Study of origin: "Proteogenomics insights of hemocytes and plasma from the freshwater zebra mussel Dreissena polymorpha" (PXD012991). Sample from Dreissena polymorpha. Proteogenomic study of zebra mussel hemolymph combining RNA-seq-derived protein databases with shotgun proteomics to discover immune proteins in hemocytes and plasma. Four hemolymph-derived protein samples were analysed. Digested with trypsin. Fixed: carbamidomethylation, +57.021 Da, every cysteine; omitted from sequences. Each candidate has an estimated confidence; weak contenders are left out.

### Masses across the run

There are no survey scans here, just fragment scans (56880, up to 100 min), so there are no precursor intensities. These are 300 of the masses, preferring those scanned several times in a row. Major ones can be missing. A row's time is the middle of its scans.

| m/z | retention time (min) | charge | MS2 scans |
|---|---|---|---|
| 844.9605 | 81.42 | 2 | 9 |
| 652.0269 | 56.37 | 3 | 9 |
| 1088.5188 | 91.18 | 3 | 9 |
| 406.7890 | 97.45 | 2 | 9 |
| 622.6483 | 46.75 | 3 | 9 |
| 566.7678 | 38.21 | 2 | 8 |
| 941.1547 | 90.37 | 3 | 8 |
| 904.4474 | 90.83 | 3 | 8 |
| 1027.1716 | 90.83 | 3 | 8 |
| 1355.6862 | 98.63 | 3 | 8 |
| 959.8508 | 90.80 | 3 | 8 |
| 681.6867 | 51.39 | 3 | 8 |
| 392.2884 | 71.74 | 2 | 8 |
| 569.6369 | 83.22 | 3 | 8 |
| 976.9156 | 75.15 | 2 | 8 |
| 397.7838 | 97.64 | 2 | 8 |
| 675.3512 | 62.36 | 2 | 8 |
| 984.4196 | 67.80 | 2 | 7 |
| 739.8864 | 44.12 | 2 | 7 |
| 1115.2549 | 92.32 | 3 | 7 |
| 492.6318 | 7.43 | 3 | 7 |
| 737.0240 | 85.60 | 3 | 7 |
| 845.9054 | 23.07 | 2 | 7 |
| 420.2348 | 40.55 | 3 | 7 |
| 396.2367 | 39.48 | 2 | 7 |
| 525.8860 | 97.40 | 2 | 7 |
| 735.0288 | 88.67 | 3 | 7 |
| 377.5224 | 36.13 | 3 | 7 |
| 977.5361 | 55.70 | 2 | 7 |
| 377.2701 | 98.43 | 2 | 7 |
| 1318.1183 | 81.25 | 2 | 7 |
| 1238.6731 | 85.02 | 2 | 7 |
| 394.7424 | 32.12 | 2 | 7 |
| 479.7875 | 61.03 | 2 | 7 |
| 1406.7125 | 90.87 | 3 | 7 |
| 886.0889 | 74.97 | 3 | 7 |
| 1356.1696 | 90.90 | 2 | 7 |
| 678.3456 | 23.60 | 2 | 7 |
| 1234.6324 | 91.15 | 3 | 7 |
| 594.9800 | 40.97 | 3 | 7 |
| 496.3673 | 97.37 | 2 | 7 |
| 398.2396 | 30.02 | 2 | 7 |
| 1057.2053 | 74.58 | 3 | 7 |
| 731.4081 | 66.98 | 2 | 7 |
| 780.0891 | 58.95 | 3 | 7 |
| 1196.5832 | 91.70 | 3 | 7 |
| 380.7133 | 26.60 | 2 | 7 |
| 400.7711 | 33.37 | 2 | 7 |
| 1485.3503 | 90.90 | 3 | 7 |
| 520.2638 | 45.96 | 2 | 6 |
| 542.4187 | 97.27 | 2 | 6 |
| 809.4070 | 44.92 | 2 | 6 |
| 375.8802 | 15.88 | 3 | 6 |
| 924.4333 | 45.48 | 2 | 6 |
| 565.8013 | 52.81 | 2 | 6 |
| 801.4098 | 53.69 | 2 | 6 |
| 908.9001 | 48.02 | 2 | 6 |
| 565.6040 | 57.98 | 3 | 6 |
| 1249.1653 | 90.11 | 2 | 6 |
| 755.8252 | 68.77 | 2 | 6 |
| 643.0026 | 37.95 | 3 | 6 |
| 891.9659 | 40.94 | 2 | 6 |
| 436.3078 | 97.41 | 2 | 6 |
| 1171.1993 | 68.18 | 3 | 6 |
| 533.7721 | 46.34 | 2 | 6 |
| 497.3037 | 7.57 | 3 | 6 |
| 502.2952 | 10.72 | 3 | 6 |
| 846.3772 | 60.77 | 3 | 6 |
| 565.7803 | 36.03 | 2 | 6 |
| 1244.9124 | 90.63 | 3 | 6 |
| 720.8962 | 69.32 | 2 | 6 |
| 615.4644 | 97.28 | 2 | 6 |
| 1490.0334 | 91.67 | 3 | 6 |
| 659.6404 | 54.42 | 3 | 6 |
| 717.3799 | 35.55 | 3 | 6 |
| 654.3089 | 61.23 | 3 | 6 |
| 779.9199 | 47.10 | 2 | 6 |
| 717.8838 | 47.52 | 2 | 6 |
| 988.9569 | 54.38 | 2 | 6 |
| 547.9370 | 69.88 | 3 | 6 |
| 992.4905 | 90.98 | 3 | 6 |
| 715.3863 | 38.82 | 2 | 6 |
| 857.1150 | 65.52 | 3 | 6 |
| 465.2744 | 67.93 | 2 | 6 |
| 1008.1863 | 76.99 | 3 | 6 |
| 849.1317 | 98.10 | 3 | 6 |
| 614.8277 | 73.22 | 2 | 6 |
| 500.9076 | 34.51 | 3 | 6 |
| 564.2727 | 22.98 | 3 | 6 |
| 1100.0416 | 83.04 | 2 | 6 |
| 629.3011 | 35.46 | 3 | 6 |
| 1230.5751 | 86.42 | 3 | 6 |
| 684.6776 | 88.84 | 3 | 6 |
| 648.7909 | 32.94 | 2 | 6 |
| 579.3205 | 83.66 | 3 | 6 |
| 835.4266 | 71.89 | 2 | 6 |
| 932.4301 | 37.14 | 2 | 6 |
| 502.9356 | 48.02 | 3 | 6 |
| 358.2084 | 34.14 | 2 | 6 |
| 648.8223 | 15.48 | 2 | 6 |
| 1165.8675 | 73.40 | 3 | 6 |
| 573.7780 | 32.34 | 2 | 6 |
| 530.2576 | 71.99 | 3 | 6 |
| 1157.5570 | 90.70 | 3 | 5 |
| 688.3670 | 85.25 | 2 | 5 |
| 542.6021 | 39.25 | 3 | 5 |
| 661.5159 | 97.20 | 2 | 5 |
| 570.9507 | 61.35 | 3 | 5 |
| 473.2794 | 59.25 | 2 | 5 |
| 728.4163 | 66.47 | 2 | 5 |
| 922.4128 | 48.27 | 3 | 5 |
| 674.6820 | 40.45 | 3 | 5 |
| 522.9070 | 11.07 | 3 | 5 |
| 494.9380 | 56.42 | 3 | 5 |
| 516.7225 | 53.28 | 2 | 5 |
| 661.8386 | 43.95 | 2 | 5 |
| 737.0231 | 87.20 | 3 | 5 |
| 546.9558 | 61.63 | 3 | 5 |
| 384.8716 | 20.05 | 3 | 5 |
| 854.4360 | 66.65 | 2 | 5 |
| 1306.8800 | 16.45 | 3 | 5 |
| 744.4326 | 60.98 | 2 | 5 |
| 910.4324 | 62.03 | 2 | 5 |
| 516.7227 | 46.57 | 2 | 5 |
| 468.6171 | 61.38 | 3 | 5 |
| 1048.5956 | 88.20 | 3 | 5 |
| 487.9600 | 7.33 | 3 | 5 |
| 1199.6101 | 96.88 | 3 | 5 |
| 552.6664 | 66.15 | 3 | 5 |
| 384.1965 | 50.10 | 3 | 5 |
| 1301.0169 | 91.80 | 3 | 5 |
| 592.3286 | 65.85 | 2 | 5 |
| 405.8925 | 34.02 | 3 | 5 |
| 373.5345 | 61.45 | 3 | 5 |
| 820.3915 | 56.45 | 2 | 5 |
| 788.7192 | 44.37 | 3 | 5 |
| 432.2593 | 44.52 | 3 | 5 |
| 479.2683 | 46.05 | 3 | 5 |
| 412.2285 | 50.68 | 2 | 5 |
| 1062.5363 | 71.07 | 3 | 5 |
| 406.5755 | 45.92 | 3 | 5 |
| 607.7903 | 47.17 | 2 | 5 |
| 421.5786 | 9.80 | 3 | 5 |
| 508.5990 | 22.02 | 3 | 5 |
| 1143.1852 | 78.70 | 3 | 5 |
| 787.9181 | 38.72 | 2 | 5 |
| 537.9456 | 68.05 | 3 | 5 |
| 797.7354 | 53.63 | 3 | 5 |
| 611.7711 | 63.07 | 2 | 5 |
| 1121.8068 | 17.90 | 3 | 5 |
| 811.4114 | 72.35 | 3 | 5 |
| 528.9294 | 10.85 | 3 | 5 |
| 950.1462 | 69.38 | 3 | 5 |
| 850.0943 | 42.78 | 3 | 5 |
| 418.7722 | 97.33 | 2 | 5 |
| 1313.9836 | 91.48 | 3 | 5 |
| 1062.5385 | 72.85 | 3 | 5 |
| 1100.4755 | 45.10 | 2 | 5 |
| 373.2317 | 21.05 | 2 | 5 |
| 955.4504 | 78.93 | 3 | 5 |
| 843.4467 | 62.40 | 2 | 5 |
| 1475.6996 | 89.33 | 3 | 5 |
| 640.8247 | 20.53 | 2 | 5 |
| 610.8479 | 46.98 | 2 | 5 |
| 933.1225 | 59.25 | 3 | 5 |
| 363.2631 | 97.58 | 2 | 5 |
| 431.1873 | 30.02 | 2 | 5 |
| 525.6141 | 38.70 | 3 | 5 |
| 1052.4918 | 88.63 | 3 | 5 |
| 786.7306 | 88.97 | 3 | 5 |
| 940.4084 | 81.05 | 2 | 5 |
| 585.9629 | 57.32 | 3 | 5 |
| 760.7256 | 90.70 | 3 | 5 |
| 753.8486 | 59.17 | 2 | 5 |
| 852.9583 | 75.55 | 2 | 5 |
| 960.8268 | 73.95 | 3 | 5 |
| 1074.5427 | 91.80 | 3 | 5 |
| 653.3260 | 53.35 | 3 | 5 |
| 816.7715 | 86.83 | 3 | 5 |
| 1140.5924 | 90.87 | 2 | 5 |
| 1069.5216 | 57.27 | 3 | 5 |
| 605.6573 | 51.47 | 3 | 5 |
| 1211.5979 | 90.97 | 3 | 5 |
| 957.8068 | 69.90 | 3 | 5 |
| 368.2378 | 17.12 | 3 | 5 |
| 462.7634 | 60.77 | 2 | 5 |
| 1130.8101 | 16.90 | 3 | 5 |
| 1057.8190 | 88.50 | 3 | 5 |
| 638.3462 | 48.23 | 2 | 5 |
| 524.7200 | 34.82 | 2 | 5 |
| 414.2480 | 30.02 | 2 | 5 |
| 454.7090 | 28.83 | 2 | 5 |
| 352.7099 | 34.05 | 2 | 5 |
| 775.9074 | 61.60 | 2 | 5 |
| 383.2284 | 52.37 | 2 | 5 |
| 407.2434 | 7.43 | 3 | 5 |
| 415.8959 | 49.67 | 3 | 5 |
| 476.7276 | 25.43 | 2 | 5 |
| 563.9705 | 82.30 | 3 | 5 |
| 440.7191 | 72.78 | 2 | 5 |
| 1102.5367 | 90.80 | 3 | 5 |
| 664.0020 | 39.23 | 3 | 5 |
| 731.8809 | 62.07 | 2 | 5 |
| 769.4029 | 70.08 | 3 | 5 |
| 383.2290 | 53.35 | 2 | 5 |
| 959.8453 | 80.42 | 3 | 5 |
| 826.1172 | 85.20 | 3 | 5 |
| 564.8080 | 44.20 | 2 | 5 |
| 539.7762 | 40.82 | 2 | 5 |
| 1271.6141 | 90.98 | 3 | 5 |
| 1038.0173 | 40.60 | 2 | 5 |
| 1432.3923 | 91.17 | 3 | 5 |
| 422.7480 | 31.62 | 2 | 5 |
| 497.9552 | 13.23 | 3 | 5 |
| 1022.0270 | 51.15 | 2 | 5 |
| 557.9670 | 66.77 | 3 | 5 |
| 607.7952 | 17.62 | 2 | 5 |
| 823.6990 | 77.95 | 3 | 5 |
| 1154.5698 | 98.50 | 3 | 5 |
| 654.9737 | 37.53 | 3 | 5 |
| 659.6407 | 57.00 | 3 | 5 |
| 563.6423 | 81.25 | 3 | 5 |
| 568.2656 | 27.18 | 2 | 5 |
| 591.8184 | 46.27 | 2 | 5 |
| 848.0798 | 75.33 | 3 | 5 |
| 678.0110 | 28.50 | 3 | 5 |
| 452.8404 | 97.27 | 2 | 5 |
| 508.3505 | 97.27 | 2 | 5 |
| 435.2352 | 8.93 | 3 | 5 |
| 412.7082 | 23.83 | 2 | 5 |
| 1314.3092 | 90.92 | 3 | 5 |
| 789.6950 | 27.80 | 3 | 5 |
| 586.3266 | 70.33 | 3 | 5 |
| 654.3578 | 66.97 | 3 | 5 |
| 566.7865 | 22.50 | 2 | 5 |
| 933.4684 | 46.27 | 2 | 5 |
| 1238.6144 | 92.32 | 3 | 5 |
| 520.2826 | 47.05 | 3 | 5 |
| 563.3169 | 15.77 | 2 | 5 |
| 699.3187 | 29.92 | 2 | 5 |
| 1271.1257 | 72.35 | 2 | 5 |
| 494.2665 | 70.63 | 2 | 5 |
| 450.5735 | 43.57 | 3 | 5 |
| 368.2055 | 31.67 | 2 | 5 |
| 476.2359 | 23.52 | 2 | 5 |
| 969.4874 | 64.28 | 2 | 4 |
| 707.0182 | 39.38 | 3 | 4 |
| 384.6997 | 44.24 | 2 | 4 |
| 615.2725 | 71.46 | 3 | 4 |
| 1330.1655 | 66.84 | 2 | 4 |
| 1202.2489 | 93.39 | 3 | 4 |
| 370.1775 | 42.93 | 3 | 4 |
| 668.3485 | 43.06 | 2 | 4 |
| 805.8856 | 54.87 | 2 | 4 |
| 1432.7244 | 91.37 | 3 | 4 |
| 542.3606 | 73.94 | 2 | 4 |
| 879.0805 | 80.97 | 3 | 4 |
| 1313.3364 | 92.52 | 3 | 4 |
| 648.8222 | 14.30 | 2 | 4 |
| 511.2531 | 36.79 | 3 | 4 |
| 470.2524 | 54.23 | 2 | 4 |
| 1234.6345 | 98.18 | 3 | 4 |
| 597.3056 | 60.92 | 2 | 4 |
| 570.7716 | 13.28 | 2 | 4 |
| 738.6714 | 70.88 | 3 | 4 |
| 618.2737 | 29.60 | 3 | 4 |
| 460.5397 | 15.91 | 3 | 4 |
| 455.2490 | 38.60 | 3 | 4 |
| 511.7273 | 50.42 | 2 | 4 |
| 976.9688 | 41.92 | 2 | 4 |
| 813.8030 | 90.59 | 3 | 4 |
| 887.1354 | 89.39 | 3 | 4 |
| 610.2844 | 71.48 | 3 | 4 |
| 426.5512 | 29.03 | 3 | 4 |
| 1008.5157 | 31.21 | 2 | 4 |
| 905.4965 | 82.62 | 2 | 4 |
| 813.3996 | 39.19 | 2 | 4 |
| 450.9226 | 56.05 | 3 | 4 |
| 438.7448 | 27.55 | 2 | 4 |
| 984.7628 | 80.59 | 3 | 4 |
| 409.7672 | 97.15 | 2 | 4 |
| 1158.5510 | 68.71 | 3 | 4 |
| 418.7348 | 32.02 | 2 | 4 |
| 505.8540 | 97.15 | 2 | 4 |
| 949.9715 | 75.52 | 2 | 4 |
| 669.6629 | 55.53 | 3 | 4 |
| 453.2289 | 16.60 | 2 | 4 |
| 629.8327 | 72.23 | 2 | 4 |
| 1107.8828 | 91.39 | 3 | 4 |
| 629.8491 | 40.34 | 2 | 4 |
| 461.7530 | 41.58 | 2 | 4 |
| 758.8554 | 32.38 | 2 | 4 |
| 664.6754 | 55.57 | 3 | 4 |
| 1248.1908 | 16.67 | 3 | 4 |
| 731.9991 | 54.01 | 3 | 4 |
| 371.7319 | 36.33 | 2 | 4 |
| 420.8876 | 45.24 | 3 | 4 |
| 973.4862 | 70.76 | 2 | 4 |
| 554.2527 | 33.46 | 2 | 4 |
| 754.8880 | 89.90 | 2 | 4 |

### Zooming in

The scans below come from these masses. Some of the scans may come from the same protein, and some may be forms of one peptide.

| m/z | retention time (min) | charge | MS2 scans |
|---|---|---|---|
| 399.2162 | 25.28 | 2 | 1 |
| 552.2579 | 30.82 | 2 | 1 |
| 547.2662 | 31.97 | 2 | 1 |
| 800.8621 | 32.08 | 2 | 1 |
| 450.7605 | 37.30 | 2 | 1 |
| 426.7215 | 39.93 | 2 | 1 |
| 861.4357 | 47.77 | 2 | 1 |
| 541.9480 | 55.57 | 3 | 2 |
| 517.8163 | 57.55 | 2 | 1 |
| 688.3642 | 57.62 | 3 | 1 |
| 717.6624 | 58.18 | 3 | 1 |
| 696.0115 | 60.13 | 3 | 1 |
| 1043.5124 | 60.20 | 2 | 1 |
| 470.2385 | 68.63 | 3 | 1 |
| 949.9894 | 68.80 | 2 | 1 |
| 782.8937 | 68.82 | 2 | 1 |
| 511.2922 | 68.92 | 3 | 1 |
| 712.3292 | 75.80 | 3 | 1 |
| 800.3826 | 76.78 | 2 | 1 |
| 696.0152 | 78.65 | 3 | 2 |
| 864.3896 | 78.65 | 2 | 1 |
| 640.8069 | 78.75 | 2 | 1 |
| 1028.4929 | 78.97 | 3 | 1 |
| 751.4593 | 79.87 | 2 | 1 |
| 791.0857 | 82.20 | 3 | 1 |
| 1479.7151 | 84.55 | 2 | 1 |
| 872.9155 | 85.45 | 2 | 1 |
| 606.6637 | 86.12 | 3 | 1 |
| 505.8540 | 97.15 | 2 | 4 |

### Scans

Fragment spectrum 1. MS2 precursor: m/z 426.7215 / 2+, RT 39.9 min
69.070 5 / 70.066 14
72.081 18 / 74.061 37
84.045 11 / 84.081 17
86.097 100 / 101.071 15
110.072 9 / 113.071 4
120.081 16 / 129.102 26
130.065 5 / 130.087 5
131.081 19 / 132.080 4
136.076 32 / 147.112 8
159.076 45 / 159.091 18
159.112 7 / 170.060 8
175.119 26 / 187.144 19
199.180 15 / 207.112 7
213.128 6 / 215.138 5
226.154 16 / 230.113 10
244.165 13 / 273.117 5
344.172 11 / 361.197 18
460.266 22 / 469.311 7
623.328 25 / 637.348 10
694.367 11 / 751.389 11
Annotated peaks: 175.119 -> y1 +R, 361.197 -> y2 +W, 460.266 -> y3 +V, 623.328 -> y4 +Y, 694.367 -> y5 +A, 751.389 -> y6 +G, 159.076 -> b2 +TG, 230.113 -> b3 +A, 344.172 -> y2-NH3, 74.061 -> a1, 131.081 -> a2, 72.081 -> imm V, 136.076 -> imm Y, 159.091 -> imm W
Plausible peptides:
- TGAYVWR [99%]
Protein: TROVE domain-containing protein (DPMN_110371, A0A9D4KCI8)

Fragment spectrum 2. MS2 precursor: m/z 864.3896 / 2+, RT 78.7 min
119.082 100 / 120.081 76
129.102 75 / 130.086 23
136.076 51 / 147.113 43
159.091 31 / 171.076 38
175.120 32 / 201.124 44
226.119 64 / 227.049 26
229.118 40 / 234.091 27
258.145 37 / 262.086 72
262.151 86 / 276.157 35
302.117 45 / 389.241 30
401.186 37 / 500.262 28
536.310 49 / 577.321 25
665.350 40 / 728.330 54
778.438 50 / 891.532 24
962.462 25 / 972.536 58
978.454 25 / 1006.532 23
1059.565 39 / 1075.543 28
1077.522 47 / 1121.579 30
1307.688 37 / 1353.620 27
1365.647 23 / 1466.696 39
Annotated peaks: 147.113 -> y1 +K, 276.157 -> y2 +E, 389.241 -> y3 +I, 536.310 -> y4 +F, 665.350 -> y5 +E, 778.438 -> y6 +I, 1121.579 -> y9 +DDI, 1365.647 -> y11 +DE, 1466.696 -> y12 +T, 262.086 -> b2 +TC, 129.102 -> y1-H2O, 130.086 -> y1-NH3, 258.145 -> y2-H2O, 234.091 -> a2, 120.081 -> imm F
Plausible peptides:
- TCTDEDDIIEFIEK [99%]
Protein: TROVE domain-containing protein (DPMN_110371, A0A9D4KCI8)

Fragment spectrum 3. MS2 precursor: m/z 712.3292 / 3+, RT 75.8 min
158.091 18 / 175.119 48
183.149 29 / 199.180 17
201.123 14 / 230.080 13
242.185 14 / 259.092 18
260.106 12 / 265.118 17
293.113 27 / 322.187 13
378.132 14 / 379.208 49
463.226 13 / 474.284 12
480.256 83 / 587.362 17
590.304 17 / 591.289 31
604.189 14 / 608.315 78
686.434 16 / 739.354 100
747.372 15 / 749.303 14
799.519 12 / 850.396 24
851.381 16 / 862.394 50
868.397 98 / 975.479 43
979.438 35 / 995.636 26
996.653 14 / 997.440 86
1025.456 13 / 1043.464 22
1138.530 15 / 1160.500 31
Annotated peaks: 175.119 -> y1 +R, 322.187 -> y2 +F, 379.208 -> y3 +G, 480.256 -> y4 +T, 608.315 -> y5 +Q, 739.354 -> y6 +M, 868.397 -> y7 +E, 997.440 -> y8 +E, 1160.500 -> y9 +Y, 242.185 -> b2 +IK, 747.372 -> b6, 862.394 -> b7 +D, 975.479 -> b8 +L, 1138.530 -> b9 +Y, 158.091 -> y1-NH3, 463.226 -> y4-NH3, 590.304 -> y5-H2O, 591.289 -> y5-NH3, 979.438 -> y8-H2O, 259.092 -> EE internal, 260.106 -> MQ internal, 265.118 -> YE-CO internal, 293.113 -> YE internal, 378.132 -> DFD internal
Plausible peptides:
- IKQDFDDLYEEMQTGFR [99%]
Protein: H(+)-transporting two-sector ATPase (DPMN_076051, A0A9D3YIE1)

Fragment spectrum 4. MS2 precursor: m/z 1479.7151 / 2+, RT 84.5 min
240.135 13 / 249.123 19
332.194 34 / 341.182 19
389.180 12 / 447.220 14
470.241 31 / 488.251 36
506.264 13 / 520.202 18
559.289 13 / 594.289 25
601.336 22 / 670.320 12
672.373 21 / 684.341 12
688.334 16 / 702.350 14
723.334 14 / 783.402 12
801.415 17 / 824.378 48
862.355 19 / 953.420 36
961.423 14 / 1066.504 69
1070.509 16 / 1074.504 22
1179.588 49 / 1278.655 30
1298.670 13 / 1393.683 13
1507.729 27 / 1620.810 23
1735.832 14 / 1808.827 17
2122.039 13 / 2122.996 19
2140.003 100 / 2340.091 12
Annotated peaks: 332.194 -> y3 +GQK, 447.220 -> y4 +D, 594.289 -> y5 +F, 723.334 -> y6 +E, 824.378 -> y7 +T, 953.420 -> y8 +E, 1066.504 -> y9 +L, 1179.588 -> y10 +I, 1278.655 -> y11 +V, 1393.683 -> y12 +D, 1507.729 -> y13 +N, 1620.810 -> y14 +I, 1735.832 -> y15 +D, 2140.003 -> y19, 1070.509 -> y19^2, 2340.091 -> y21 +AE, 506.264 -> b5, 2122.996 -> y19-NH3, 240.135 -> b3-H2O, 341.182 -> b4-H2O, 488.251 -> b5-H2O, 601.336 -> b6-H2O, 672.373 -> b7-H2O, 801.415 -> b8-H2O, 249.123 -> TF internal, 520.202 -> PGSYD internal
Plausible peptides:
- GTVTFIAEPGSYDINDVILETEFDGQK [99%]
Protein: H(+)-transporting two-sector ATPase (DPMN_076051, A0A9D3YIE1)

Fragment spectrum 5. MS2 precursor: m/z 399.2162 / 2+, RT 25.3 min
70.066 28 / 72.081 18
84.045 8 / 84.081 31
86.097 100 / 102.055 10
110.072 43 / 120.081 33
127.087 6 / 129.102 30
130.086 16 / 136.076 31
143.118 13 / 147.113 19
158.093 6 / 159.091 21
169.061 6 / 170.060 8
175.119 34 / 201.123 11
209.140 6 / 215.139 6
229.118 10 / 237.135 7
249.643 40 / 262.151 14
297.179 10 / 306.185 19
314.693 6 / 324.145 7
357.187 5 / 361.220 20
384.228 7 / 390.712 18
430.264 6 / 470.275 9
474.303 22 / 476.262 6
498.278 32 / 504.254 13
Annotated peaks: 175.119 -> y1 +R, 262.151 -> y2 +S, 361.220 -> y3 +V, 498.278 -> y4 +H, 249.643 -> y4^2, 306.185 -> y5^2 +I, 158.093 -> y1-NH3, 297.179 -> y5-H2O^2, 169.061 -> b2-H2O, 102.055 -> a1, 209.140 -> HV-CO internal, 237.135 -> HV internal, 72.081 -> imm V, 86.097 -> imm L/I, 110.072 -> imm H
Plausible peptides:
- [Acetyl]-SGIHVSR [90%]
Protein: Macro domain-containing protein (DPMN_091325, A0A9D4R0L9)

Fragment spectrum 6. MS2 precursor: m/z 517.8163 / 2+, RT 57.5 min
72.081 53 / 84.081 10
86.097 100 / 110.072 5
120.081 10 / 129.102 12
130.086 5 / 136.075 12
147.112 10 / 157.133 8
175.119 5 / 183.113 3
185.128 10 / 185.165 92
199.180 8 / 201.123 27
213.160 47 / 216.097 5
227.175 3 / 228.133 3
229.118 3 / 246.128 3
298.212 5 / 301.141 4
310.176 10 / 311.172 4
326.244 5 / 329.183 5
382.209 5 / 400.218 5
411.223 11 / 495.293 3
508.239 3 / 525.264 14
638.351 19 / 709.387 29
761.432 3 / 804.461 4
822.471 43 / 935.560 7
Annotated peaks: 147.112 -> y1 +K, 310.176 -> y2 +Y, 411.223 -> y3 +T, 525.264 -> y4 +N, 638.351 -> y5 +L, 709.387 -> y6 +A, 822.471 -> y7 +L, 935.560 -> y8 +L, 213.160 -> b2 +VL, 326.244 -> b3 +L, 129.102 -> y1-H2O, 130.086 -> y1-NH3, 508.239 -> y4-NH3, 804.461 -> y7-H2O, 185.165 -> a2, 157.133 -> LA-CO internal, 185.128 -> LA internal, 199.180 -> LL-CO internal, 216.097 -> NT internal, 227.175 -> LL internal, 228.133 -> LN internal, 298.212 -> LLA internal, 311.172 -> LNT-H2O internal, 329.183 -> LNT internal, 400.218 -> ALNT internal, 72.081 -> imm V, 84.081 -> imm K-NH3, 86.097 -> imm L/I, 136.075 -> imm Y
Plausible peptides:
- VLLALNTYK [99%]
Protein: TROVE domain-containing protein (DPMN_110371, A0A9D4KCI8)

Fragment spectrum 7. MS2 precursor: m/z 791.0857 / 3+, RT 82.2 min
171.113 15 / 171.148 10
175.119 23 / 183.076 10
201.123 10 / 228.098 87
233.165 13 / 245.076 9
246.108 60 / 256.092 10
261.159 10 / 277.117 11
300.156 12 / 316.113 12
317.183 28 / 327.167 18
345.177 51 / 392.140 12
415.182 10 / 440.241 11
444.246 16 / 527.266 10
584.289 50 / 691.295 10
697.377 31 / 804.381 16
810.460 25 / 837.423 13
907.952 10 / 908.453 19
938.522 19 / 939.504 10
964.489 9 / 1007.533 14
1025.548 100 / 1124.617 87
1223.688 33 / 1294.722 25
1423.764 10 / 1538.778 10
Annotated peaks: 175.119 -> y1 +R, 440.241 -> y3 +QH, 527.266 -> y4 +S, 584.289 -> y5 +G, 697.377 -> y6 +L, 810.460 -> y7 +L, 938.522 -> y8 +Q, 1025.548 -> y9 +S, 1124.617 -> y10 +V, 1223.688 -> y11 +V, 1294.722 -> y12 +A, 1423.764 -> y13 +E, 1538.778 -> y14 +D, 907.952 -> y16^2 +FE, 964.489 -> y17^2 +L, 246.108 -> b3 +SSA, 345.177 -> b4 +V, 444.246 -> b5 +V, 1007.533 -> y9-H2O, 228.098 -> b3-H2O, 327.167 -> b4-H2O, 317.183 -> a4, 171.113 -> AV internal, 233.165 -> LF-CO internal, 245.076 -> ED internal, 261.159 -> LF internal, 277.117 -> FE internal, 300.156 -> EAV internal, 316.113 -> DEA internal, 415.182 -> DEAV internal, 908.453 -> y16^2 M+1
Plausible peptides:
- SSAVVLFEDEAVVSQLLGSQHR [90%]
Protein: Macro domain-containing protein (DPMN_091325, A0A9D4R0L9)

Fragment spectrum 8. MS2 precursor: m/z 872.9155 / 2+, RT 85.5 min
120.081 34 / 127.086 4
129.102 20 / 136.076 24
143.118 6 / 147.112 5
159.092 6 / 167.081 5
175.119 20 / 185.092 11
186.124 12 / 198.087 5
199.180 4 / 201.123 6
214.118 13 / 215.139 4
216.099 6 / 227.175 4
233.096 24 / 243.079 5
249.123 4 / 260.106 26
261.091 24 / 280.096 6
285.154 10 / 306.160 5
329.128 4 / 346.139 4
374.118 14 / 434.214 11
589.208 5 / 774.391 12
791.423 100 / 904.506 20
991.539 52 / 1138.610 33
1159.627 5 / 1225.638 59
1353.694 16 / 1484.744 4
Annotated peaks: 175.119 -> y1 +R, 306.160 -> y2 +M, 434.214 -> y3 +Q, 791.423 -> y6 +PFL, 904.506 -> y7 +L, 991.539 -> y8 +S, 1138.610 -> y9 +F, 1225.638 -> y10 +S, 1353.694 -> y11 +Q, 1484.744 -> y12 +M, 261.091 -> b2 +EM, 774.391 -> y6-NH3, 243.079 -> b2-H2O, 374.118 -> b3-H2O, 589.208 -> b5-H2O, 233.096 -> a2, 198.087 -> QS-H2O internal, 201.123 -> SL internal, 216.099 -> QS internal, 260.106 -> MQ internal, 120.081 -> imm F
Plausible peptides:
- EMMQSFSLPFLQMR [99%]
Protein: GRAM domain-containing protein (DPMN_032363, A0A9D4M4V3)

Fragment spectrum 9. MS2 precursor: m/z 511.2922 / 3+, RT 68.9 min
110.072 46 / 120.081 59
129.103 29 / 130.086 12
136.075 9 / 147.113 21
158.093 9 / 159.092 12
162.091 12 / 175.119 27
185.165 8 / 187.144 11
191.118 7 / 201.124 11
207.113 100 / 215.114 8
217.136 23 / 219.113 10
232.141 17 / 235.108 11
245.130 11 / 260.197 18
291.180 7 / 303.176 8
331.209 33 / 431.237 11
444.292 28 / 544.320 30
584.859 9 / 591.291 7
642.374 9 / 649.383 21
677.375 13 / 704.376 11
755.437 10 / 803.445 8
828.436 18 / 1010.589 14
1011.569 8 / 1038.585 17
Annotated peaks: 147.113 -> y1 +K, 260.197 -> y2 +L, 187.144 -> y3^2 +I, 584.859 -> y10^2, 649.383 -> y11^2 +E, 235.108 -> b2 +SF, 704.376 -> b6, 129.103 -> y1-H2O, 130.086 -> y1-NH3, 207.113 -> a2, 120.081 -> imm F
Plausible peptides:
- SFEIARPNFPILK [99%]
Protein: Macro domain-containing protein (DPMN_091325, A0A9D4R0L9)

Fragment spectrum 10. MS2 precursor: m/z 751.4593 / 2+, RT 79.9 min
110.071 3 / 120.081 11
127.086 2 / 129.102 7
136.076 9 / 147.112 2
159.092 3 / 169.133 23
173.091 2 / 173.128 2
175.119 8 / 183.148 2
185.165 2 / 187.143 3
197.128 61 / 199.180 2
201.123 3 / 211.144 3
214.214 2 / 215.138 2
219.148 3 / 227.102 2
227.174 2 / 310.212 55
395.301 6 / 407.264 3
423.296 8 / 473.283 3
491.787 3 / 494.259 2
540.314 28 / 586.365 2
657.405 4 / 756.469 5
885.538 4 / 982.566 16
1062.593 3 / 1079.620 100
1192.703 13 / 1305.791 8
Annotated peaks: 175.119 -> y1 +R, 473.283 -> y5, 586.365 -> y6 +I, 657.405 -> y7 +A, 756.469 -> y8 +V, 982.566 -> y10 +PE, 491.787 -> y10^2, 1079.620 -> y11 +P, 540.314 -> y11^2, 1192.703 -> y12 +L, 1305.791 -> y13 +I, 197.128 -> b2 +PV, 310.212 -> b3 +I, 423.296 -> b4 +L, 1062.593 -> y11-NH3, 169.133 -> a2, 395.301 -> a4, 183.148 -> LP-CO internal, 199.180 -> IL-CO internal, 211.144 -> LP internal, 227.102 -> PE internal, 227.174 -> IL internal, 494.259 -> PPEVA internal
Plausible peptides:
- PVILPPEVAIGALGR [99%]
Protein: Dihydrolipoamide acetyltransferase component of pyruvate dehydrogenase complex (DPMN_092180, A0A9D4L3F9)

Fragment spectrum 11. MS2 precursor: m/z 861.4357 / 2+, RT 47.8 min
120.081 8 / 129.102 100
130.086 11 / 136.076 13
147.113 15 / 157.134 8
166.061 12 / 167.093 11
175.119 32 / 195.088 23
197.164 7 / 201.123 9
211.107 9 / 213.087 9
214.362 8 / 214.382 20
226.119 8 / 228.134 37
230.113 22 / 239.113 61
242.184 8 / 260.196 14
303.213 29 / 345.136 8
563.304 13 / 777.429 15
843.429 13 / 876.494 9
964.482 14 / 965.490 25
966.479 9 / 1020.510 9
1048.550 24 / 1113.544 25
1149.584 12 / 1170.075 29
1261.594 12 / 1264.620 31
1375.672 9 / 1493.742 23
Annotated peaks: 147.113 -> y1 +K, 260.196 -> y2 +I, 563.304 -> y5 +TSD, 777.429 -> y7 +TL, 876.494 -> y8 +V, 1048.550 -> y10 +GD, 1149.584 -> y11 +T, 1264.620 -> y12 +D, 1493.742 -> y14 +TQ, 228.134 -> b2 +VQ, 129.102 -> y1-H2O, 130.086 -> y1-NH3, 242.184 -> y2-H2O, 1375.672 -> y13-NH3, 211.107 -> b2-NH3, 345.136 -> TQD internal
Plausible peptides:
- VQTQDTGDVTLTSDIK via the M+1 peak [99%]
Protein: Uncharacterized protein (DPMN_114635, A0A9D4KJU3)

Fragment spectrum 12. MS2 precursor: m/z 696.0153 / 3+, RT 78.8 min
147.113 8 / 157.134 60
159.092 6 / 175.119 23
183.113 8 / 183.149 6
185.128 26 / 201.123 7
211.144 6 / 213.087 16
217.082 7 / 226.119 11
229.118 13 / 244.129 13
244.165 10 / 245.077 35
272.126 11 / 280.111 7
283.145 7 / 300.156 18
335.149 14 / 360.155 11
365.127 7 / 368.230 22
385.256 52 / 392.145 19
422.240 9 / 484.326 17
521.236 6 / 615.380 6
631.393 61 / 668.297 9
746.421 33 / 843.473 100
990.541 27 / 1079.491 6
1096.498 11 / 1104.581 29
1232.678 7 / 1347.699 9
Annotated peaks: 175.119 -> y1 +R, 385.256 -> y3 +PL, 484.326 -> y4 +V, 631.393 -> y5 +F, 746.421 -> y6 +D, 843.473 -> y7 +P, 422.240 -> y7^2, 990.541 -> y8 +F, 1104.581 -> y9 +N, 1232.678 -> y10 +K, 1347.699 -> y11 +D, 185.128 -> b2 +AL, 300.156 -> b3 +D, 1096.498 -> b9, 368.230 -> y3-NH3, 157.134 -> a2, 183.149 -> PL-CO internal, 201.123 -> LD-CO internal, 211.144 -> PL internal, 213.087 -> PD internal, 217.082 -> DE-CO internal, 229.118 -> LD internal, 244.129 -> DK internal, 245.077 -> DE internal, 360.155 -> FPD internal, 392.145 -> DEF internal, 521.236 -> YDKN internal
Plausible peptides:
- ALDEFYDKNFPDFVPLR [99%]
Protein: H(+)-transporting two-sector ATPase (DPMN_076051, A0A9D3YIE1)

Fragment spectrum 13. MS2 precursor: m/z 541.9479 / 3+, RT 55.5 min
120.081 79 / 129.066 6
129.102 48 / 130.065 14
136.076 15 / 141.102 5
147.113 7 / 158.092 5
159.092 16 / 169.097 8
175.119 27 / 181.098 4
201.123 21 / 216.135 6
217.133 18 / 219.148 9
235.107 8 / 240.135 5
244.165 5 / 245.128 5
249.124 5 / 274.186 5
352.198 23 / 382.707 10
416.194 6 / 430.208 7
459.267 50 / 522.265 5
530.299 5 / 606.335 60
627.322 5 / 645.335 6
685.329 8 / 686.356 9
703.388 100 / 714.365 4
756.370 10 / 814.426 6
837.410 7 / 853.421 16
Annotated peaks: 175.119 -> y1 +R, 459.267 -> y4 +GNI, 606.335 -> y5 +F, 703.388 -> y6 +P, 352.198 -> y6^2, 216.135 -> b2 +SK, 645.335 -> b5 +KWD, 158.092 -> y1-NH3, 686.356 -> y6-NH3, 814.426 -> y7-H2O, 627.322 -> b5-H2O, 217.133 -> PF-CO internal, 245.128 -> PF internal, 416.194 -> PFGN internal, 430.208 -> KWD internal, 120.081 -> imm F, 159.092 -> imm W
Plausible peptides:
- SKKWDFEPFGNIR [99%]
Protein: H(+)-transporting two-sector ATPase (DPMN_076051, A0A9D3YIE1)

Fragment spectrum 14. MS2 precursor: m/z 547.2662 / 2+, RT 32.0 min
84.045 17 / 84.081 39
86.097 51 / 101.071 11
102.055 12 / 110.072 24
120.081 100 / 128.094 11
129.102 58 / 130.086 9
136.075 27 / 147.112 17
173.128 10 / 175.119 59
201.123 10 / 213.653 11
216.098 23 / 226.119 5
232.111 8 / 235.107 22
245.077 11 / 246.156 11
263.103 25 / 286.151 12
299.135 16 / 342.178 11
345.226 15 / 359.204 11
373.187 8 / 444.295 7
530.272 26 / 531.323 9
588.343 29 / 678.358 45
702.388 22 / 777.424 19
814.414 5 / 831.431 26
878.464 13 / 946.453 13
Annotated peaks: 175.119 -> y1 +R, 246.156 -> y2 +A, 345.226 -> y3 +V, 444.295 -> y4 +V, 531.323 -> y5 +S, 588.343 -> y6 +G, 702.388 -> y7 +N, 831.431 -> y8 +E, 946.453 -> y9 +D, 263.103 -> b2 +FD, 814.414 -> y8-NH3, 235.107 -> a2, 245.077 -> DE internal, 84.045 -> imm E-H2O, 102.055 -> imm E, 120.081 -> imm F
Plausible peptides:
- FDENGSVVAR [99%]
Protein: Dihydrolipoamide acetyltransferase component of pyruvate dehydrogenase complex (DPMN_092180, A0A9D4L3F9)

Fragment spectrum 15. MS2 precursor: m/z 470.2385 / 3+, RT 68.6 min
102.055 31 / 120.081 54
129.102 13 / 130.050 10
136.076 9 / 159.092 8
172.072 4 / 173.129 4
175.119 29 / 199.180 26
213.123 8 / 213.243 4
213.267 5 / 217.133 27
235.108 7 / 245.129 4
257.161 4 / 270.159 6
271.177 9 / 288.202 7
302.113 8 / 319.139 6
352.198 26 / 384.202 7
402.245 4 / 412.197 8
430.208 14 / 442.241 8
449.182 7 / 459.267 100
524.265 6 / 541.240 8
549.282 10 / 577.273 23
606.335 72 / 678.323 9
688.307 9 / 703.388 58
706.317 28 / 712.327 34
Compared with scan 13, this peptide measures about 215.13 Da lighter. Recurring here: that scan's y1, y4, y5, y6 and y6^2. Moved by the same mass: scan 13's b5 to 430.208 (b3 here).
Annotated peaks: 175.119 -> y1 +R, 288.202 -> y2 +I, 402.245 -> y3 +N, 459.267 -> y4 +G, 606.335 -> y5 +F, 703.388 -> y6 +P, 352.198 -> y6^2, 430.208 -> b3 +KWD, 577.273 -> b4 +F, 706.317 -> b5 +E, 271.177 -> y2-NH3, 442.241 -> y4-NH3, 412.197 -> b3-H2O, 688.307 -> b5-H2O, 549.282 -> a4, 678.323 -> a5, 172.072 -> GN internal, 217.133 -> PF-CO internal, 245.129 -> PF internal, 302.113 -> WD internal, 319.139 -> FGN internal, 449.182 -> WDF internal, 102.055 -> imm E, 120.081 -> imm F, 159.092 -> imm W
Plausible peptides:
- KWDFEPFGNIR [99%]
Protein: H(+)-transporting two-sector ATPase (DPMN_076051, A0A9D3YIE1)

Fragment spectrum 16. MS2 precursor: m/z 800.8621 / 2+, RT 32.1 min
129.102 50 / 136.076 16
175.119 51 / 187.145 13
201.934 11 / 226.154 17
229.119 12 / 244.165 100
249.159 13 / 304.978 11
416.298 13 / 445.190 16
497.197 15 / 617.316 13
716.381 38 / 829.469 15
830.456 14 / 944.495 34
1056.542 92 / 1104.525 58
Annotated peaks: 175.119 -> y1 +R, 617.316 -> y5, 716.381 -> y6 +V, 829.469 -> y7 +I, 944.495 -> y8 +D, 1104.525 -> y9 +C, 497.197 -> b4
Plausible peptides:
- TEEHCDIVAFSHR [99%]
Protein: TROVE domain-containing protein (DPMN_110371, A0A9D4KCI8)

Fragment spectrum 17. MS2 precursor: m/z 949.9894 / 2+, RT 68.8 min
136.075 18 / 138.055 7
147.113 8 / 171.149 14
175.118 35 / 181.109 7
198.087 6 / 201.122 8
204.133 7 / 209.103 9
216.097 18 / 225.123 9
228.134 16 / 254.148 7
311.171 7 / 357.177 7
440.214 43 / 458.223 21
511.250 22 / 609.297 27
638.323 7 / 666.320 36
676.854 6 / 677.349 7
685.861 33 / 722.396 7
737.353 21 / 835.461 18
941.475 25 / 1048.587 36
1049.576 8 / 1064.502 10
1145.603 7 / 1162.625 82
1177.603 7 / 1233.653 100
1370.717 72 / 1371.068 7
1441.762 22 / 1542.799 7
Annotated peaks: 175.118 -> y1 +R, 609.297 -> y5, 722.396 -> y6 +I, 835.461 -> y7 +L, 1048.587 -> y10 +GGV, 1162.625 -> y11 +N, 1233.653 -> y12 +A, 1370.717 -> y13 +H, 685.861 -> y13^2, 1441.762 -> y14 +A, 1542.799 -> y15 +T, 357.177 -> b3 +[Acetyl]-SIN, 458.223 -> b4 +T, 666.320 -> b6 +AH, 737.353 -> b7 +A, 1064.502 -> b11, 1177.603 -> b12 +L, 1145.603 -> y11-NH3, 676.854 -> y13-H2O^2, 677.349 -> y13-NH3^2, 225.123 -> b2-H2O, 440.214 -> b4-H2O, 511.250 -> b5-H2O, 638.323 -> a6, 941.475 -> precursor-NH3^2, 181.109 -> AH-CO internal, 198.087 -> NT-H2O internal, 209.103 -> AH internal, 216.097 -> NT internal, 228.134 -> IN internal
Plausible peptides:
- [Acetyl]-SINTAHANGGVLIFTGER [99%]
Protein: GRAM domain-containing protein (DPMN_032363, A0A9D4M4V3)

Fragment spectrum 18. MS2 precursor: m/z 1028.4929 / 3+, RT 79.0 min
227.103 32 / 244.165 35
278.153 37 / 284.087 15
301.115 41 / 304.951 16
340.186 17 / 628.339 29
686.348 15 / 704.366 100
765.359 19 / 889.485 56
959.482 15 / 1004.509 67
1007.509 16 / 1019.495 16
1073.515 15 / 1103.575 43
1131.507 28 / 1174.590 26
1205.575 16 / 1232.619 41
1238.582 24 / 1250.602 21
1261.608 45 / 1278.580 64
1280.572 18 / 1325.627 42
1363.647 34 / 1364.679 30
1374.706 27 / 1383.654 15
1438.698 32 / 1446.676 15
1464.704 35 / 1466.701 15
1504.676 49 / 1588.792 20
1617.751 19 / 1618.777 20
Annotated peaks: 278.153 -> y2 +MK, 704.366 -> y6, 889.485 -> y8 +GK, 1004.509 -> y9 +D, 1103.575 -> y10 +V, 1232.619 -> y11 +E, 1363.647 -> y12 +M, 1464.704 -> y13 +T, 301.115 -> b3 +GNE, 1131.507 -> b10, 1278.580 -> b11 +F, 1504.676 -> b13 +PE, 1617.751 -> b14 +L, 686.348 -> y6-H2O, 284.087 -> b3-NH3, 227.103 -> PE internal, 340.186 -> PEL internal
Plausible peptides:
- GNEMSEVLRDFPELTMEVDGKPESIMK via the M+2 peak [90%]
Protein: H(+)-transporting two-sector ATPase (DPMN_076051, A0A9D3YIE1)

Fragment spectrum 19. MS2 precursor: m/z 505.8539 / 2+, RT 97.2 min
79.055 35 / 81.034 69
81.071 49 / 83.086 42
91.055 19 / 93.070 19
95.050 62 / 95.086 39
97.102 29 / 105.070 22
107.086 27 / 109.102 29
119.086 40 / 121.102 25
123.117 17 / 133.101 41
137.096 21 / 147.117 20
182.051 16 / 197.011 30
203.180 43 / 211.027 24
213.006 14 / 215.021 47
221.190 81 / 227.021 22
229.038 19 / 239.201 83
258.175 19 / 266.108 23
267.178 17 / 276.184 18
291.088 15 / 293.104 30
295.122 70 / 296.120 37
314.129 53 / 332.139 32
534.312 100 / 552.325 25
Annotated peaks: none
Plausible peptides: unknown

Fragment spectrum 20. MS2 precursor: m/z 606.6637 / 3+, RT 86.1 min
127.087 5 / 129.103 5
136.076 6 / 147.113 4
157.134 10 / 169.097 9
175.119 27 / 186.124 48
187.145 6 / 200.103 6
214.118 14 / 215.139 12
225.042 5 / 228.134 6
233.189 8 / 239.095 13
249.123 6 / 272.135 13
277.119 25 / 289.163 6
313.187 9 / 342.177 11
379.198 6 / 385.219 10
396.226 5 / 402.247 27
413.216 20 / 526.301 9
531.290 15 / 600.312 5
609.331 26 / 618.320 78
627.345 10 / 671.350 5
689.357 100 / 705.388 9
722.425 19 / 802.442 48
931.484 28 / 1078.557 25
Annotated peaks: 175.119 -> y1 +R, 289.163 -> y2 +N, 402.247 -> y3 +L, 531.290 -> y4 +E, 618.320 -> y5 +S, 689.357 -> y6 +A, 802.442 -> y7 +I, 931.484 -> y8 +E, 1078.557 -> y9 +F, 214.118 -> b2 +NV, 342.177 -> b3 +Q, 413.216 -> b4 +A, 526.301 -> b5 +L, 627.345 -> b6 +T, 272.135 -> y2-NH3, 385.219 -> y3-NH3, 600.312 -> y5-H2O, 671.350 -> y6-H2O, 609.331 -> b6-H2O, 722.425 -> b7-H2O, 186.124 -> a2, 187.145 -> LT-CO internal, 200.103 -> QA internal, 215.139 -> LT internal, 228.134 -> VQ internal, 249.123 -> FE-CO internal, 277.119 -> FE internal, 313.187 -> QAL internal
Plausible peptides:
- NVQALTIFEIASELNR [99%]
Protein: Dihydrolipoamide acetyltransferase component of pyruvate dehydrogenase complex (DPMN_092180, A0A9D4L3F9)

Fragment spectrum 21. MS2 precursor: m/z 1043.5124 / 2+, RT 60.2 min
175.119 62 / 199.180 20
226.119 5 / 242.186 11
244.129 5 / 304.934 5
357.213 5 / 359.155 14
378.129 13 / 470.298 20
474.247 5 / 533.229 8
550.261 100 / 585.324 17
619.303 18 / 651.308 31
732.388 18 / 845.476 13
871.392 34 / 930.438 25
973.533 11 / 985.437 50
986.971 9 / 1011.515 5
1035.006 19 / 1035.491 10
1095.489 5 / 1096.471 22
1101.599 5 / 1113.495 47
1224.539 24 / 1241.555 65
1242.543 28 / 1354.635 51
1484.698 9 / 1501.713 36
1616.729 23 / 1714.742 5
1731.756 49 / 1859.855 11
Annotated peaks: 175.119 -> y1 +R, 550.261 -> y4 +PYD, 651.308 -> y5 +T, 871.392 -> y7 +GY, 985.437 -> y8 +N, 1113.495 -> y9 +Q, 1241.555 -> y10 +Q, 1354.635 -> y11 +L, 1501.713 -> y12 +F, 1616.729 -> y13 +D, 1731.756 -> y14 +D, 1859.855 -> y15 +K, 930.438 -> y15^2, 986.971 -> y16^2 +L, 470.298 -> b4, 585.324 -> b5 +D, 732.388 -> b6 +F, 845.476 -> b7 +L, 973.533 -> b8 +Q, 1101.599 -> b9 +Q, 533.229 -> y4-NH3, 1095.489 -> y9-H2O, 1096.471 -> y9-NH3, 1224.539 -> y10-NH3, 1484.698 -> y12-NH3, 1714.742 -> y14-NH3, 199.180 -> a2, 1035.006 -> precursor-NH3^2, 242.186 -> LK internal, 244.129 -> KD internal, 357.213 -> LKD internal, 359.155 -> KDD internal, 378.129 -> DDF internal
Plausible peptides:
- LLKDDFLQQNGYTPYDR [99%]
Protein: H(+)-transporting two-sector ATPase (DPMN_076051, A0A9D3YIE1)

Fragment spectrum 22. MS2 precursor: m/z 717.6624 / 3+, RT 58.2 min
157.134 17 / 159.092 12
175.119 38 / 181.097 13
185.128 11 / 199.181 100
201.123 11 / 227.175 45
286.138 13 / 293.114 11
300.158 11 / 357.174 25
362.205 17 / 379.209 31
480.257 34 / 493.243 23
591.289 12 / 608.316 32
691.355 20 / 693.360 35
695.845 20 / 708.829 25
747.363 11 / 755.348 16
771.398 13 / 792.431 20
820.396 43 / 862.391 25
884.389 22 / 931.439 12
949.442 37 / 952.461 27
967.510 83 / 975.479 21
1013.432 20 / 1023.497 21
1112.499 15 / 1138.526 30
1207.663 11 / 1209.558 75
Against scan 3, this peptide measures about 16.00 Da heavier. The peaks in common include scan 3's b6, b7, b8, b9, y1, y3, y4 and y5. Shifted by that mass: that scan's y6 to 755.348, y7 to 884.389, y8 to 1013.432.
Annotated peaks: 175.119 -> y1 +R, 379.209 -> y3 +GF, 480.257 -> y4 +T, 608.316 -> y5 +Q, 755.348 -> y6 +M[Oxidation], 884.389 -> y7 +E, 1013.432 -> y8 +E, 747.363 -> b6, 862.391 -> b7 +D, 975.479 -> b8 +L, 1138.526 -> b9 +Y, 591.289 -> y5-NH3, 691.355 -> y6-CH4SO, 820.396 -> y7-CH4SO, 1112.499 -> y9-CH4SO
Plausible peptides:
- IKQDFDDLYEEM[Oxidation]QTGFR [99%]
Protein: H(+)-transporting two-sector ATPase (DPMN_076051, A0A9D3YIE1)

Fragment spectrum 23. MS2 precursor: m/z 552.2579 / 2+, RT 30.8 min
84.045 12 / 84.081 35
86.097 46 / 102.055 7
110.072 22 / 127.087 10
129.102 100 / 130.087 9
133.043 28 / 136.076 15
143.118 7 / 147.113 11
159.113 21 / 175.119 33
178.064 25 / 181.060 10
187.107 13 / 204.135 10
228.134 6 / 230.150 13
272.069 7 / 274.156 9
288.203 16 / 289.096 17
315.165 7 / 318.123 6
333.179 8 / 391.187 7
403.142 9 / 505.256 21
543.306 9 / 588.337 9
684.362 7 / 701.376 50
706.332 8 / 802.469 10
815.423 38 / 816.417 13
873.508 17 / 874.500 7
Annotated peaks: 175.119 -> y1 +R, 505.256 -> y4 +GLC, 701.376 -> y6 +PV, 815.423 -> y7 +N, 289.096 -> b2 +CQ, 403.142 -> b3 +N, 318.123 -> y2-NH3, 272.069 -> b2-NH3, 133.043 -> a1, 84.045 -> imm Q-NH3, 86.097 -> imm L/I
Plausible peptides:
- CQNPVGLCR [99%]
Protein: TROVE domain-containing protein (DPMN_110371, A0A9D4KCI8)
Probable co-eluting peptide: TKATIAALEGK/2 at m/z 551.83, with 147.113 -> y1, 204.135 -> y2, 230.150 -> b2, 333.179 -> y3, 588.337 -> y6, 802.469 -> y8, 873.508 -> y9

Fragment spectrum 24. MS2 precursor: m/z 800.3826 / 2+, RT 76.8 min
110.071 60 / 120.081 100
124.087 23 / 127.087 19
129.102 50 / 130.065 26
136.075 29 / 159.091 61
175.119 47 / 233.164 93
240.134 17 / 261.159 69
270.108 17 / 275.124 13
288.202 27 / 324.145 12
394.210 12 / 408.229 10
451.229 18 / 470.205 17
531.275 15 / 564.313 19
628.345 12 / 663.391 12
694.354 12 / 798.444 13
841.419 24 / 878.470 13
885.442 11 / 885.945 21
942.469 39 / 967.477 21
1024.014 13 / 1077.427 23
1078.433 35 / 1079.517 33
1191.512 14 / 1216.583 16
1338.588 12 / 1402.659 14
Annotated peaks: 470.205 -> y3 +CYK, 1078.433 -> y9, 1191.512 -> y10 +L, 1338.588 -> y11 +F, 261.159 -> b2 +FI, 408.229 -> b3 +F, 129.102 -> y1-H2O, 233.164 -> a2, 120.081 -> imm F, 136.075 -> imm Y
Plausible peptides:
- FIFLGSDN[Deamidated]SFCYK via the M+1 peak [40%]
- FIFLGSDNSFCYK via the M+2 peak [10%]
Either deamidation, or the instrument picked a heavier isotope.
Protein: TROVE domain-containing protein (DPMN_110371, A0A9D4KCI8), if the peptide is right

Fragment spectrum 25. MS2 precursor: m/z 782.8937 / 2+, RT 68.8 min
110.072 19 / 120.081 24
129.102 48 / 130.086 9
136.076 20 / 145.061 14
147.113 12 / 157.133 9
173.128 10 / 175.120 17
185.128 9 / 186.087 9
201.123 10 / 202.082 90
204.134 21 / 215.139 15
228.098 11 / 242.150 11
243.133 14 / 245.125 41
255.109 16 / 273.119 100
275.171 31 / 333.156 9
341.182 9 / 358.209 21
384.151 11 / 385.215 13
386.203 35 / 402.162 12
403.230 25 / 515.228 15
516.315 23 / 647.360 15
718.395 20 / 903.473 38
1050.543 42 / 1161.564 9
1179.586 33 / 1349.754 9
Annotated peaks: 147.113 -> y1 +K, 204.134 -> y2 +G, 275.171 -> y3 +A, 403.230 -> y4 +Q, 516.315 -> y5 +L, 647.360 -> y6 +M, 718.395 -> y7 +A, 903.473 -> y9 +GQ, 1050.543 -> y10 +F, 1179.586 -> y11 +E, 145.061 -> b2 +SG, 202.082 -> b3 +G, 273.119 -> b4 +A, 386.203 -> b5 +I, 129.102 -> y1-H2O, 130.086 -> y1-NH3, 1161.564 -> y11-H2O, 255.109 -> b4-H2O, 245.125 -> a4, 358.209 -> a5, 157.133 -> AI-CO internal, 185.128 -> AI internal, 186.087 -> GQ internal, 215.139 -> IE-CO internal, 242.150 -> LQ internal, 243.133 -> IE internal, 333.156 -> FGQ internal, 120.081 -> imm F
Plausible peptides:
- SGGAIEFGQAMLQAGK [99%]
Protein: GRAM domain-containing protein (DPMN_032363, A0A9D4M4V3)

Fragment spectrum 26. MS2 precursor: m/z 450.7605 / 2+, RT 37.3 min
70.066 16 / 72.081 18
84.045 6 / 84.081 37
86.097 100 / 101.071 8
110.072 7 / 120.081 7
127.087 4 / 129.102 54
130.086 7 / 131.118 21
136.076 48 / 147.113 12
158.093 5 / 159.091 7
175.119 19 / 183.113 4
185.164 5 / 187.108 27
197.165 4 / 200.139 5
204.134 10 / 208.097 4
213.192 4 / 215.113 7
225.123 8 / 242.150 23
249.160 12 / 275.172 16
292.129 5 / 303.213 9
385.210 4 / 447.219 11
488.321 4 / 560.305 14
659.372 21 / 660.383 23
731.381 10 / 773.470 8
Annotated peaks: 147.113 -> y1 +K, 204.134 -> y2 +G, 275.172 -> y3 +A, 447.219 -> y5 +GD, 560.305 -> y6 +L, 659.372 -> y7 +V, 242.150 -> b2 +LQ, 129.102 -> y1-H2O, 130.086 -> y1-NH3, 187.108 -> y2-NH3, 385.210 -> y8-H2O^2, 225.123 -> b2-NH3, 72.081 -> imm V, 84.045 -> imm Q-NH3, 84.081 -> imm K-NH3, 86.097 -> imm L/I, 101.071 -> imm Q
Plausible peptides:
- LQVLGDAGK [99%]
Protein: Dihydrolipoamide acetyltransferase component of pyruvate dehydrogenase complex (DPMN_092180, A0A9D4L3F9)

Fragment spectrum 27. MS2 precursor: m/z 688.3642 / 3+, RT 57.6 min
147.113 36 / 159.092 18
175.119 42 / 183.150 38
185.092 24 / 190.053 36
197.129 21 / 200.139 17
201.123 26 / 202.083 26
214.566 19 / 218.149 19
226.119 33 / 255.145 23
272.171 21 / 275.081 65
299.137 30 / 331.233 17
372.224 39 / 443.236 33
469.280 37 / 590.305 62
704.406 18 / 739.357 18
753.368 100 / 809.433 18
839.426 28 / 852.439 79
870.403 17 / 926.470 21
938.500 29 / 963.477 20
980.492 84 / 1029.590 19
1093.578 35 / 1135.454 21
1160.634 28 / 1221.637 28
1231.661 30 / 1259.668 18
Annotated peaks: 175.119 -> y1 +R, 272.171 -> y2 +P, 443.236 -> y4 +GN, 590.305 -> y5 +F, 753.368 -> y6 +Y, 852.439 -> y7 +V, 980.492 -> y8 +Q, 1093.578 -> y9 +I, 1221.637 -> y10 +Q, 926.470 -> y16^2, 255.145 -> y2-NH3, 963.477 -> y8-NH3, 183.150 -> a2, 185.092 -> PS internal, 202.083 -> SN internal, 299.137 -> PSN internal, 469.280 -> QIQV internal
Plausible peptides:
- LPSNVSDKQIQVYFGNPR via the M+1 peak [99%]
Protein: Macro domain-containing protein (DPMN_091325, A0A9D4R0L9)

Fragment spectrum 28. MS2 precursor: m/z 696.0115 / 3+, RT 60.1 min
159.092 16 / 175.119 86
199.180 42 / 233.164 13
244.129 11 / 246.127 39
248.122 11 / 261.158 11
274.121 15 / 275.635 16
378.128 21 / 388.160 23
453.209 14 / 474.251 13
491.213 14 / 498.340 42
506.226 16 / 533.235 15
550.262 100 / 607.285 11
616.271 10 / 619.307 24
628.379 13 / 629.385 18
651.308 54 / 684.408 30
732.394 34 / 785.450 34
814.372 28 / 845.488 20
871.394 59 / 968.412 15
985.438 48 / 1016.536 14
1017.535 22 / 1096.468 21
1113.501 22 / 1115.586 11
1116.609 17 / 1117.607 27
The same neutral mass as scan 21, in a different charge state and at about the same time. The peaks in common include scan 21's b6, y1, y4, y5, y7, y8 and y9.
Annotated peaks: 175.119 -> y1 +R, 453.209 -> y3 +YD, 550.262 -> y4 +P, 275.635 -> y4^2, 651.308 -> y5 +T, 814.372 -> y6 +Y, 871.394 -> y7 +G, 985.438 -> y8 +N, 1113.501 -> y9 +Q, 732.394 -> b6, 533.235 -> y4-NH3, 968.412 -> y8-NH3, 1096.468 -> y9-NH3, 199.180 -> a2, 233.164 -> FL-CO internal, 244.129 -> KD internal, 261.158 -> FL internal, 378.128 -> DDF internal, 491.213 -> DDFL internal, 506.226 -> KDDF internal
Plausible peptides:
- LLKDDFLQQNGYTPYDR [99%]
Protein: H(+)-transporting two-sector ATPase (DPMN_076051, A0A9D3YIE1)

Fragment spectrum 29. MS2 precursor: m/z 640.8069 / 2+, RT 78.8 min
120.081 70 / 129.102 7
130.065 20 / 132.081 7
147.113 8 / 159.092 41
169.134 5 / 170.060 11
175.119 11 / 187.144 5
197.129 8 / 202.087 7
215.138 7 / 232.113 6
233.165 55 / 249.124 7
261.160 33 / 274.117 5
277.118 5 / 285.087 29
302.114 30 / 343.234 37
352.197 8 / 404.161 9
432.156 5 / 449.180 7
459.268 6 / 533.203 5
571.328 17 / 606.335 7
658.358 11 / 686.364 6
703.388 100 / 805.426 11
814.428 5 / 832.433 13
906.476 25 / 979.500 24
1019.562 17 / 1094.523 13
Relative to scan 15, the neutral mass is about 128.09 Da lighter. The peaks in common include that scan's y1, y4, y5, y6 and y6^2. Moved by the same mass: scan 15's b3 to 302.114 (b2 here), b4 to 449.180 (b3 here).
Annotated peaks: 175.119 -> y1 +R, 459.268 -> y4 +GNI, 606.335 -> y5 +F, 703.388 -> y6 +P, 352.197 -> y6^2, 832.433 -> y7 +E, 979.500 -> y8 +F, 1094.523 -> y9 +D, 302.114 -> b2 +WD, 449.180 -> b3 +F, 686.364 -> y6-NH3, 814.428 -> y7-H2O, 274.117 -> a2, 249.124 -> FE-CO internal, 277.118 -> FE internal, 120.081 -> imm F, 159.092 -> imm W
Plausible peptides:
- WDFEPFGNIR [99%]
Protein: H(+)-transporting two-sector ATPase (DPMN_076051, A0A9D3YIE1)
Probable co-eluting peptide: FLITFSPMPVK/2 at m/z 640.36, with 147.113 -> y1, 261.160 -> b2, 343.234 -> y3, 571.328 -> y5, 658.358 -> y6, 805.426 -> y7, 906.476 -> y8, 1019.562 -> y9

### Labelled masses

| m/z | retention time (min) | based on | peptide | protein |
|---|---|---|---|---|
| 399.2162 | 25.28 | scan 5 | [Acetyl]-SGIHVSR | Macro domain-containing protein (A0A9D4R0L9) |
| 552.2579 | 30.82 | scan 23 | CQNPVGLCR | TROVE domain-containing protein (A0A9D4KCI8) |
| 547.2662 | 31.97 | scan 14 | FDENGSVVAR | Dihydrolipoamide acetyltransferase component of pyruvate dehydrogenase complex (A0A9D4L3F9) |
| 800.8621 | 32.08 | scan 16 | TEEHCDIVAFSHR | TROVE domain-containing protein (A0A9D4KCI8) |
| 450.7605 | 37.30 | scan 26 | LQVLGDAGK | Dihydrolipoamide acetyltransferase component of pyruvate dehydrogenase complex (A0A9D4L3F9) |
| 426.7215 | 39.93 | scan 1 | TGAYVWR | TROVE domain-containing protein (A0A9D4KCI8) |
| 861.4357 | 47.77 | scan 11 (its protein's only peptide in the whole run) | VQTQDTGDVTLTSDIK via the M+1 peak | Uncharacterized protein (A0A9D4KJU3) (rests on one peptide) |
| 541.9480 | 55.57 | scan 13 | SKKWDFEPFGNIR | H(+)-transporting two-sector ATPase (A0A9D3YIE1) |
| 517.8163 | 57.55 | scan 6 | VLLALNTYK | TROVE domain-containing protein (A0A9D4KCI8) |
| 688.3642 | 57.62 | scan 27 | LPSNVSDKQIQVYFGNPR via the M+1 peak | Macro domain-containing protein (A0A9D4R0L9) |
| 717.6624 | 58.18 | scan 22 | IKQDFDDLYEEM[Oxidation]QTGFR | H(+)-transporting two-sector ATPase (A0A9D3YIE1) |
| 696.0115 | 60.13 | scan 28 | LLKDDFLQQNGYTPYDR | H(+)-transporting two-sector ATPase (A0A9D3YIE1) |
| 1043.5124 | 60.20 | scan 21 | LLKDDFLQQNGYTPYDR | H(+)-transporting two-sector ATPase (A0A9D3YIE1) |
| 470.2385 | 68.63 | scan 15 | KWDFEPFGNIR | H(+)-transporting two-sector ATPase (A0A9D3YIE1) |
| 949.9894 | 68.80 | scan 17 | [Acetyl]-SINTAHANGGVLIFTGER | GRAM domain-containing protein (A0A9D4M4V3) |
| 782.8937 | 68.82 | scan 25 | SGGAIEFGQAMLQAGK | GRAM domain-containing protein (A0A9D4M4V3) |
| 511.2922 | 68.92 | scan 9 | SFEIARPNFPILK | Macro domain-containing protein (A0A9D4R0L9) |
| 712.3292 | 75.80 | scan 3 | IKQDFDDLYEEMQTGFR | H(+)-transporting two-sector ATPase (A0A9D3YIE1) |
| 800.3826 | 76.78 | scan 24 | FIFLGSDN[Deamidated]SFCYK via the M+1 peak (only a guess) | TROVE domain-containing protein (A0A9D4KCI8), if the peptide is right |
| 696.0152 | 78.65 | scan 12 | ALDEFYDKNFPDFVPLR | H(+)-transporting two-sector ATPase (A0A9D3YIE1) |
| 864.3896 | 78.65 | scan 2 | TCTDEDDIIEFIEK | TROVE domain-containing protein (A0A9D4KCI8) |
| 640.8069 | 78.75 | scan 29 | WDFEPFGNIR | H(+)-transporting two-sector ATPase (A0A9D3YIE1) |
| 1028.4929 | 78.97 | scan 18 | GNEMSEVLRDFPELTMEVDGKPESIMK via the M+2 peak | H(+)-transporting two-sector ATPase (A0A9D3YIE1) |
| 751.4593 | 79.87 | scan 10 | PVILPPEVAIGALGR | Dihydrolipoamide acetyltransferase component of pyruvate dehydrogenase complex (A0A9D4L3F9) |
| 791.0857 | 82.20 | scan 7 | SSAVVLFEDEAVVSQLLGSQHR | Macro domain-containing protein (A0A9D4R0L9) |
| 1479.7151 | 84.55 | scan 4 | GTVTFIAEPGSYDINDVILETEFDGQK | H(+)-transporting two-sector ATPase (A0A9D3YIE1) |
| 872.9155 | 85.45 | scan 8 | EMMQSFSLPFLQMR | GRAM domain-containing protein (A0A9D4M4V3) |
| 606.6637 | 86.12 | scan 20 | NVQALTIFEIASELNR | Dihydrolipoamide acetyltransferase component of pyruvate dehydrogenase complex (A0A9D4L3F9) |
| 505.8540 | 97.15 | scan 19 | unknown | - |

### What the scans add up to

- Scans 1, 2, 6, 16 and 23: 5 peptides of TROVE domain-containing protein (DPMN_110371, A0A9D4KCI8). These scans cover residues 58-64, 196-204, 278-291, 365-373 and 448-460 of its 581 residues. Scan 24 may belong here too.
- Scans 3, 4, 12, 13, 15, 18, 21, 22, 28 and 29: 8 peptides of H(+)-transporting two-sector ATPase (DPMN_076051, A0A9D3YIE1). These scans cover residues 135-147, 179-205, 286-312, 465-481, 519-535 and 602-618 of its 622 residues.
- Scans 5, 7, 9 and 27: 4 peptides of Macro domain-containing protein (DPMN_091325, A0A9D4R0L9). These scans cover residues 2-26, 42-63 and 177-189 of its 828 residues.
- Scans 8, 17 and 25: 3 peptides of GRAM domain-containing protein (DPMN_032363, A0A9D4M4V3). These scans cover residues 2-19, 63-76 and 114-129 of its 253 residues.
- Scans 10, 14, 20 and 26: 4 peptides of Dihydrolipoamide acetyltransferase component of pyruvate dehydrogenase complex (DPMN_092180, A0A9D4L3F9). These scans cover residues 356-380, 406-420 and 427-436 of its 477 residues.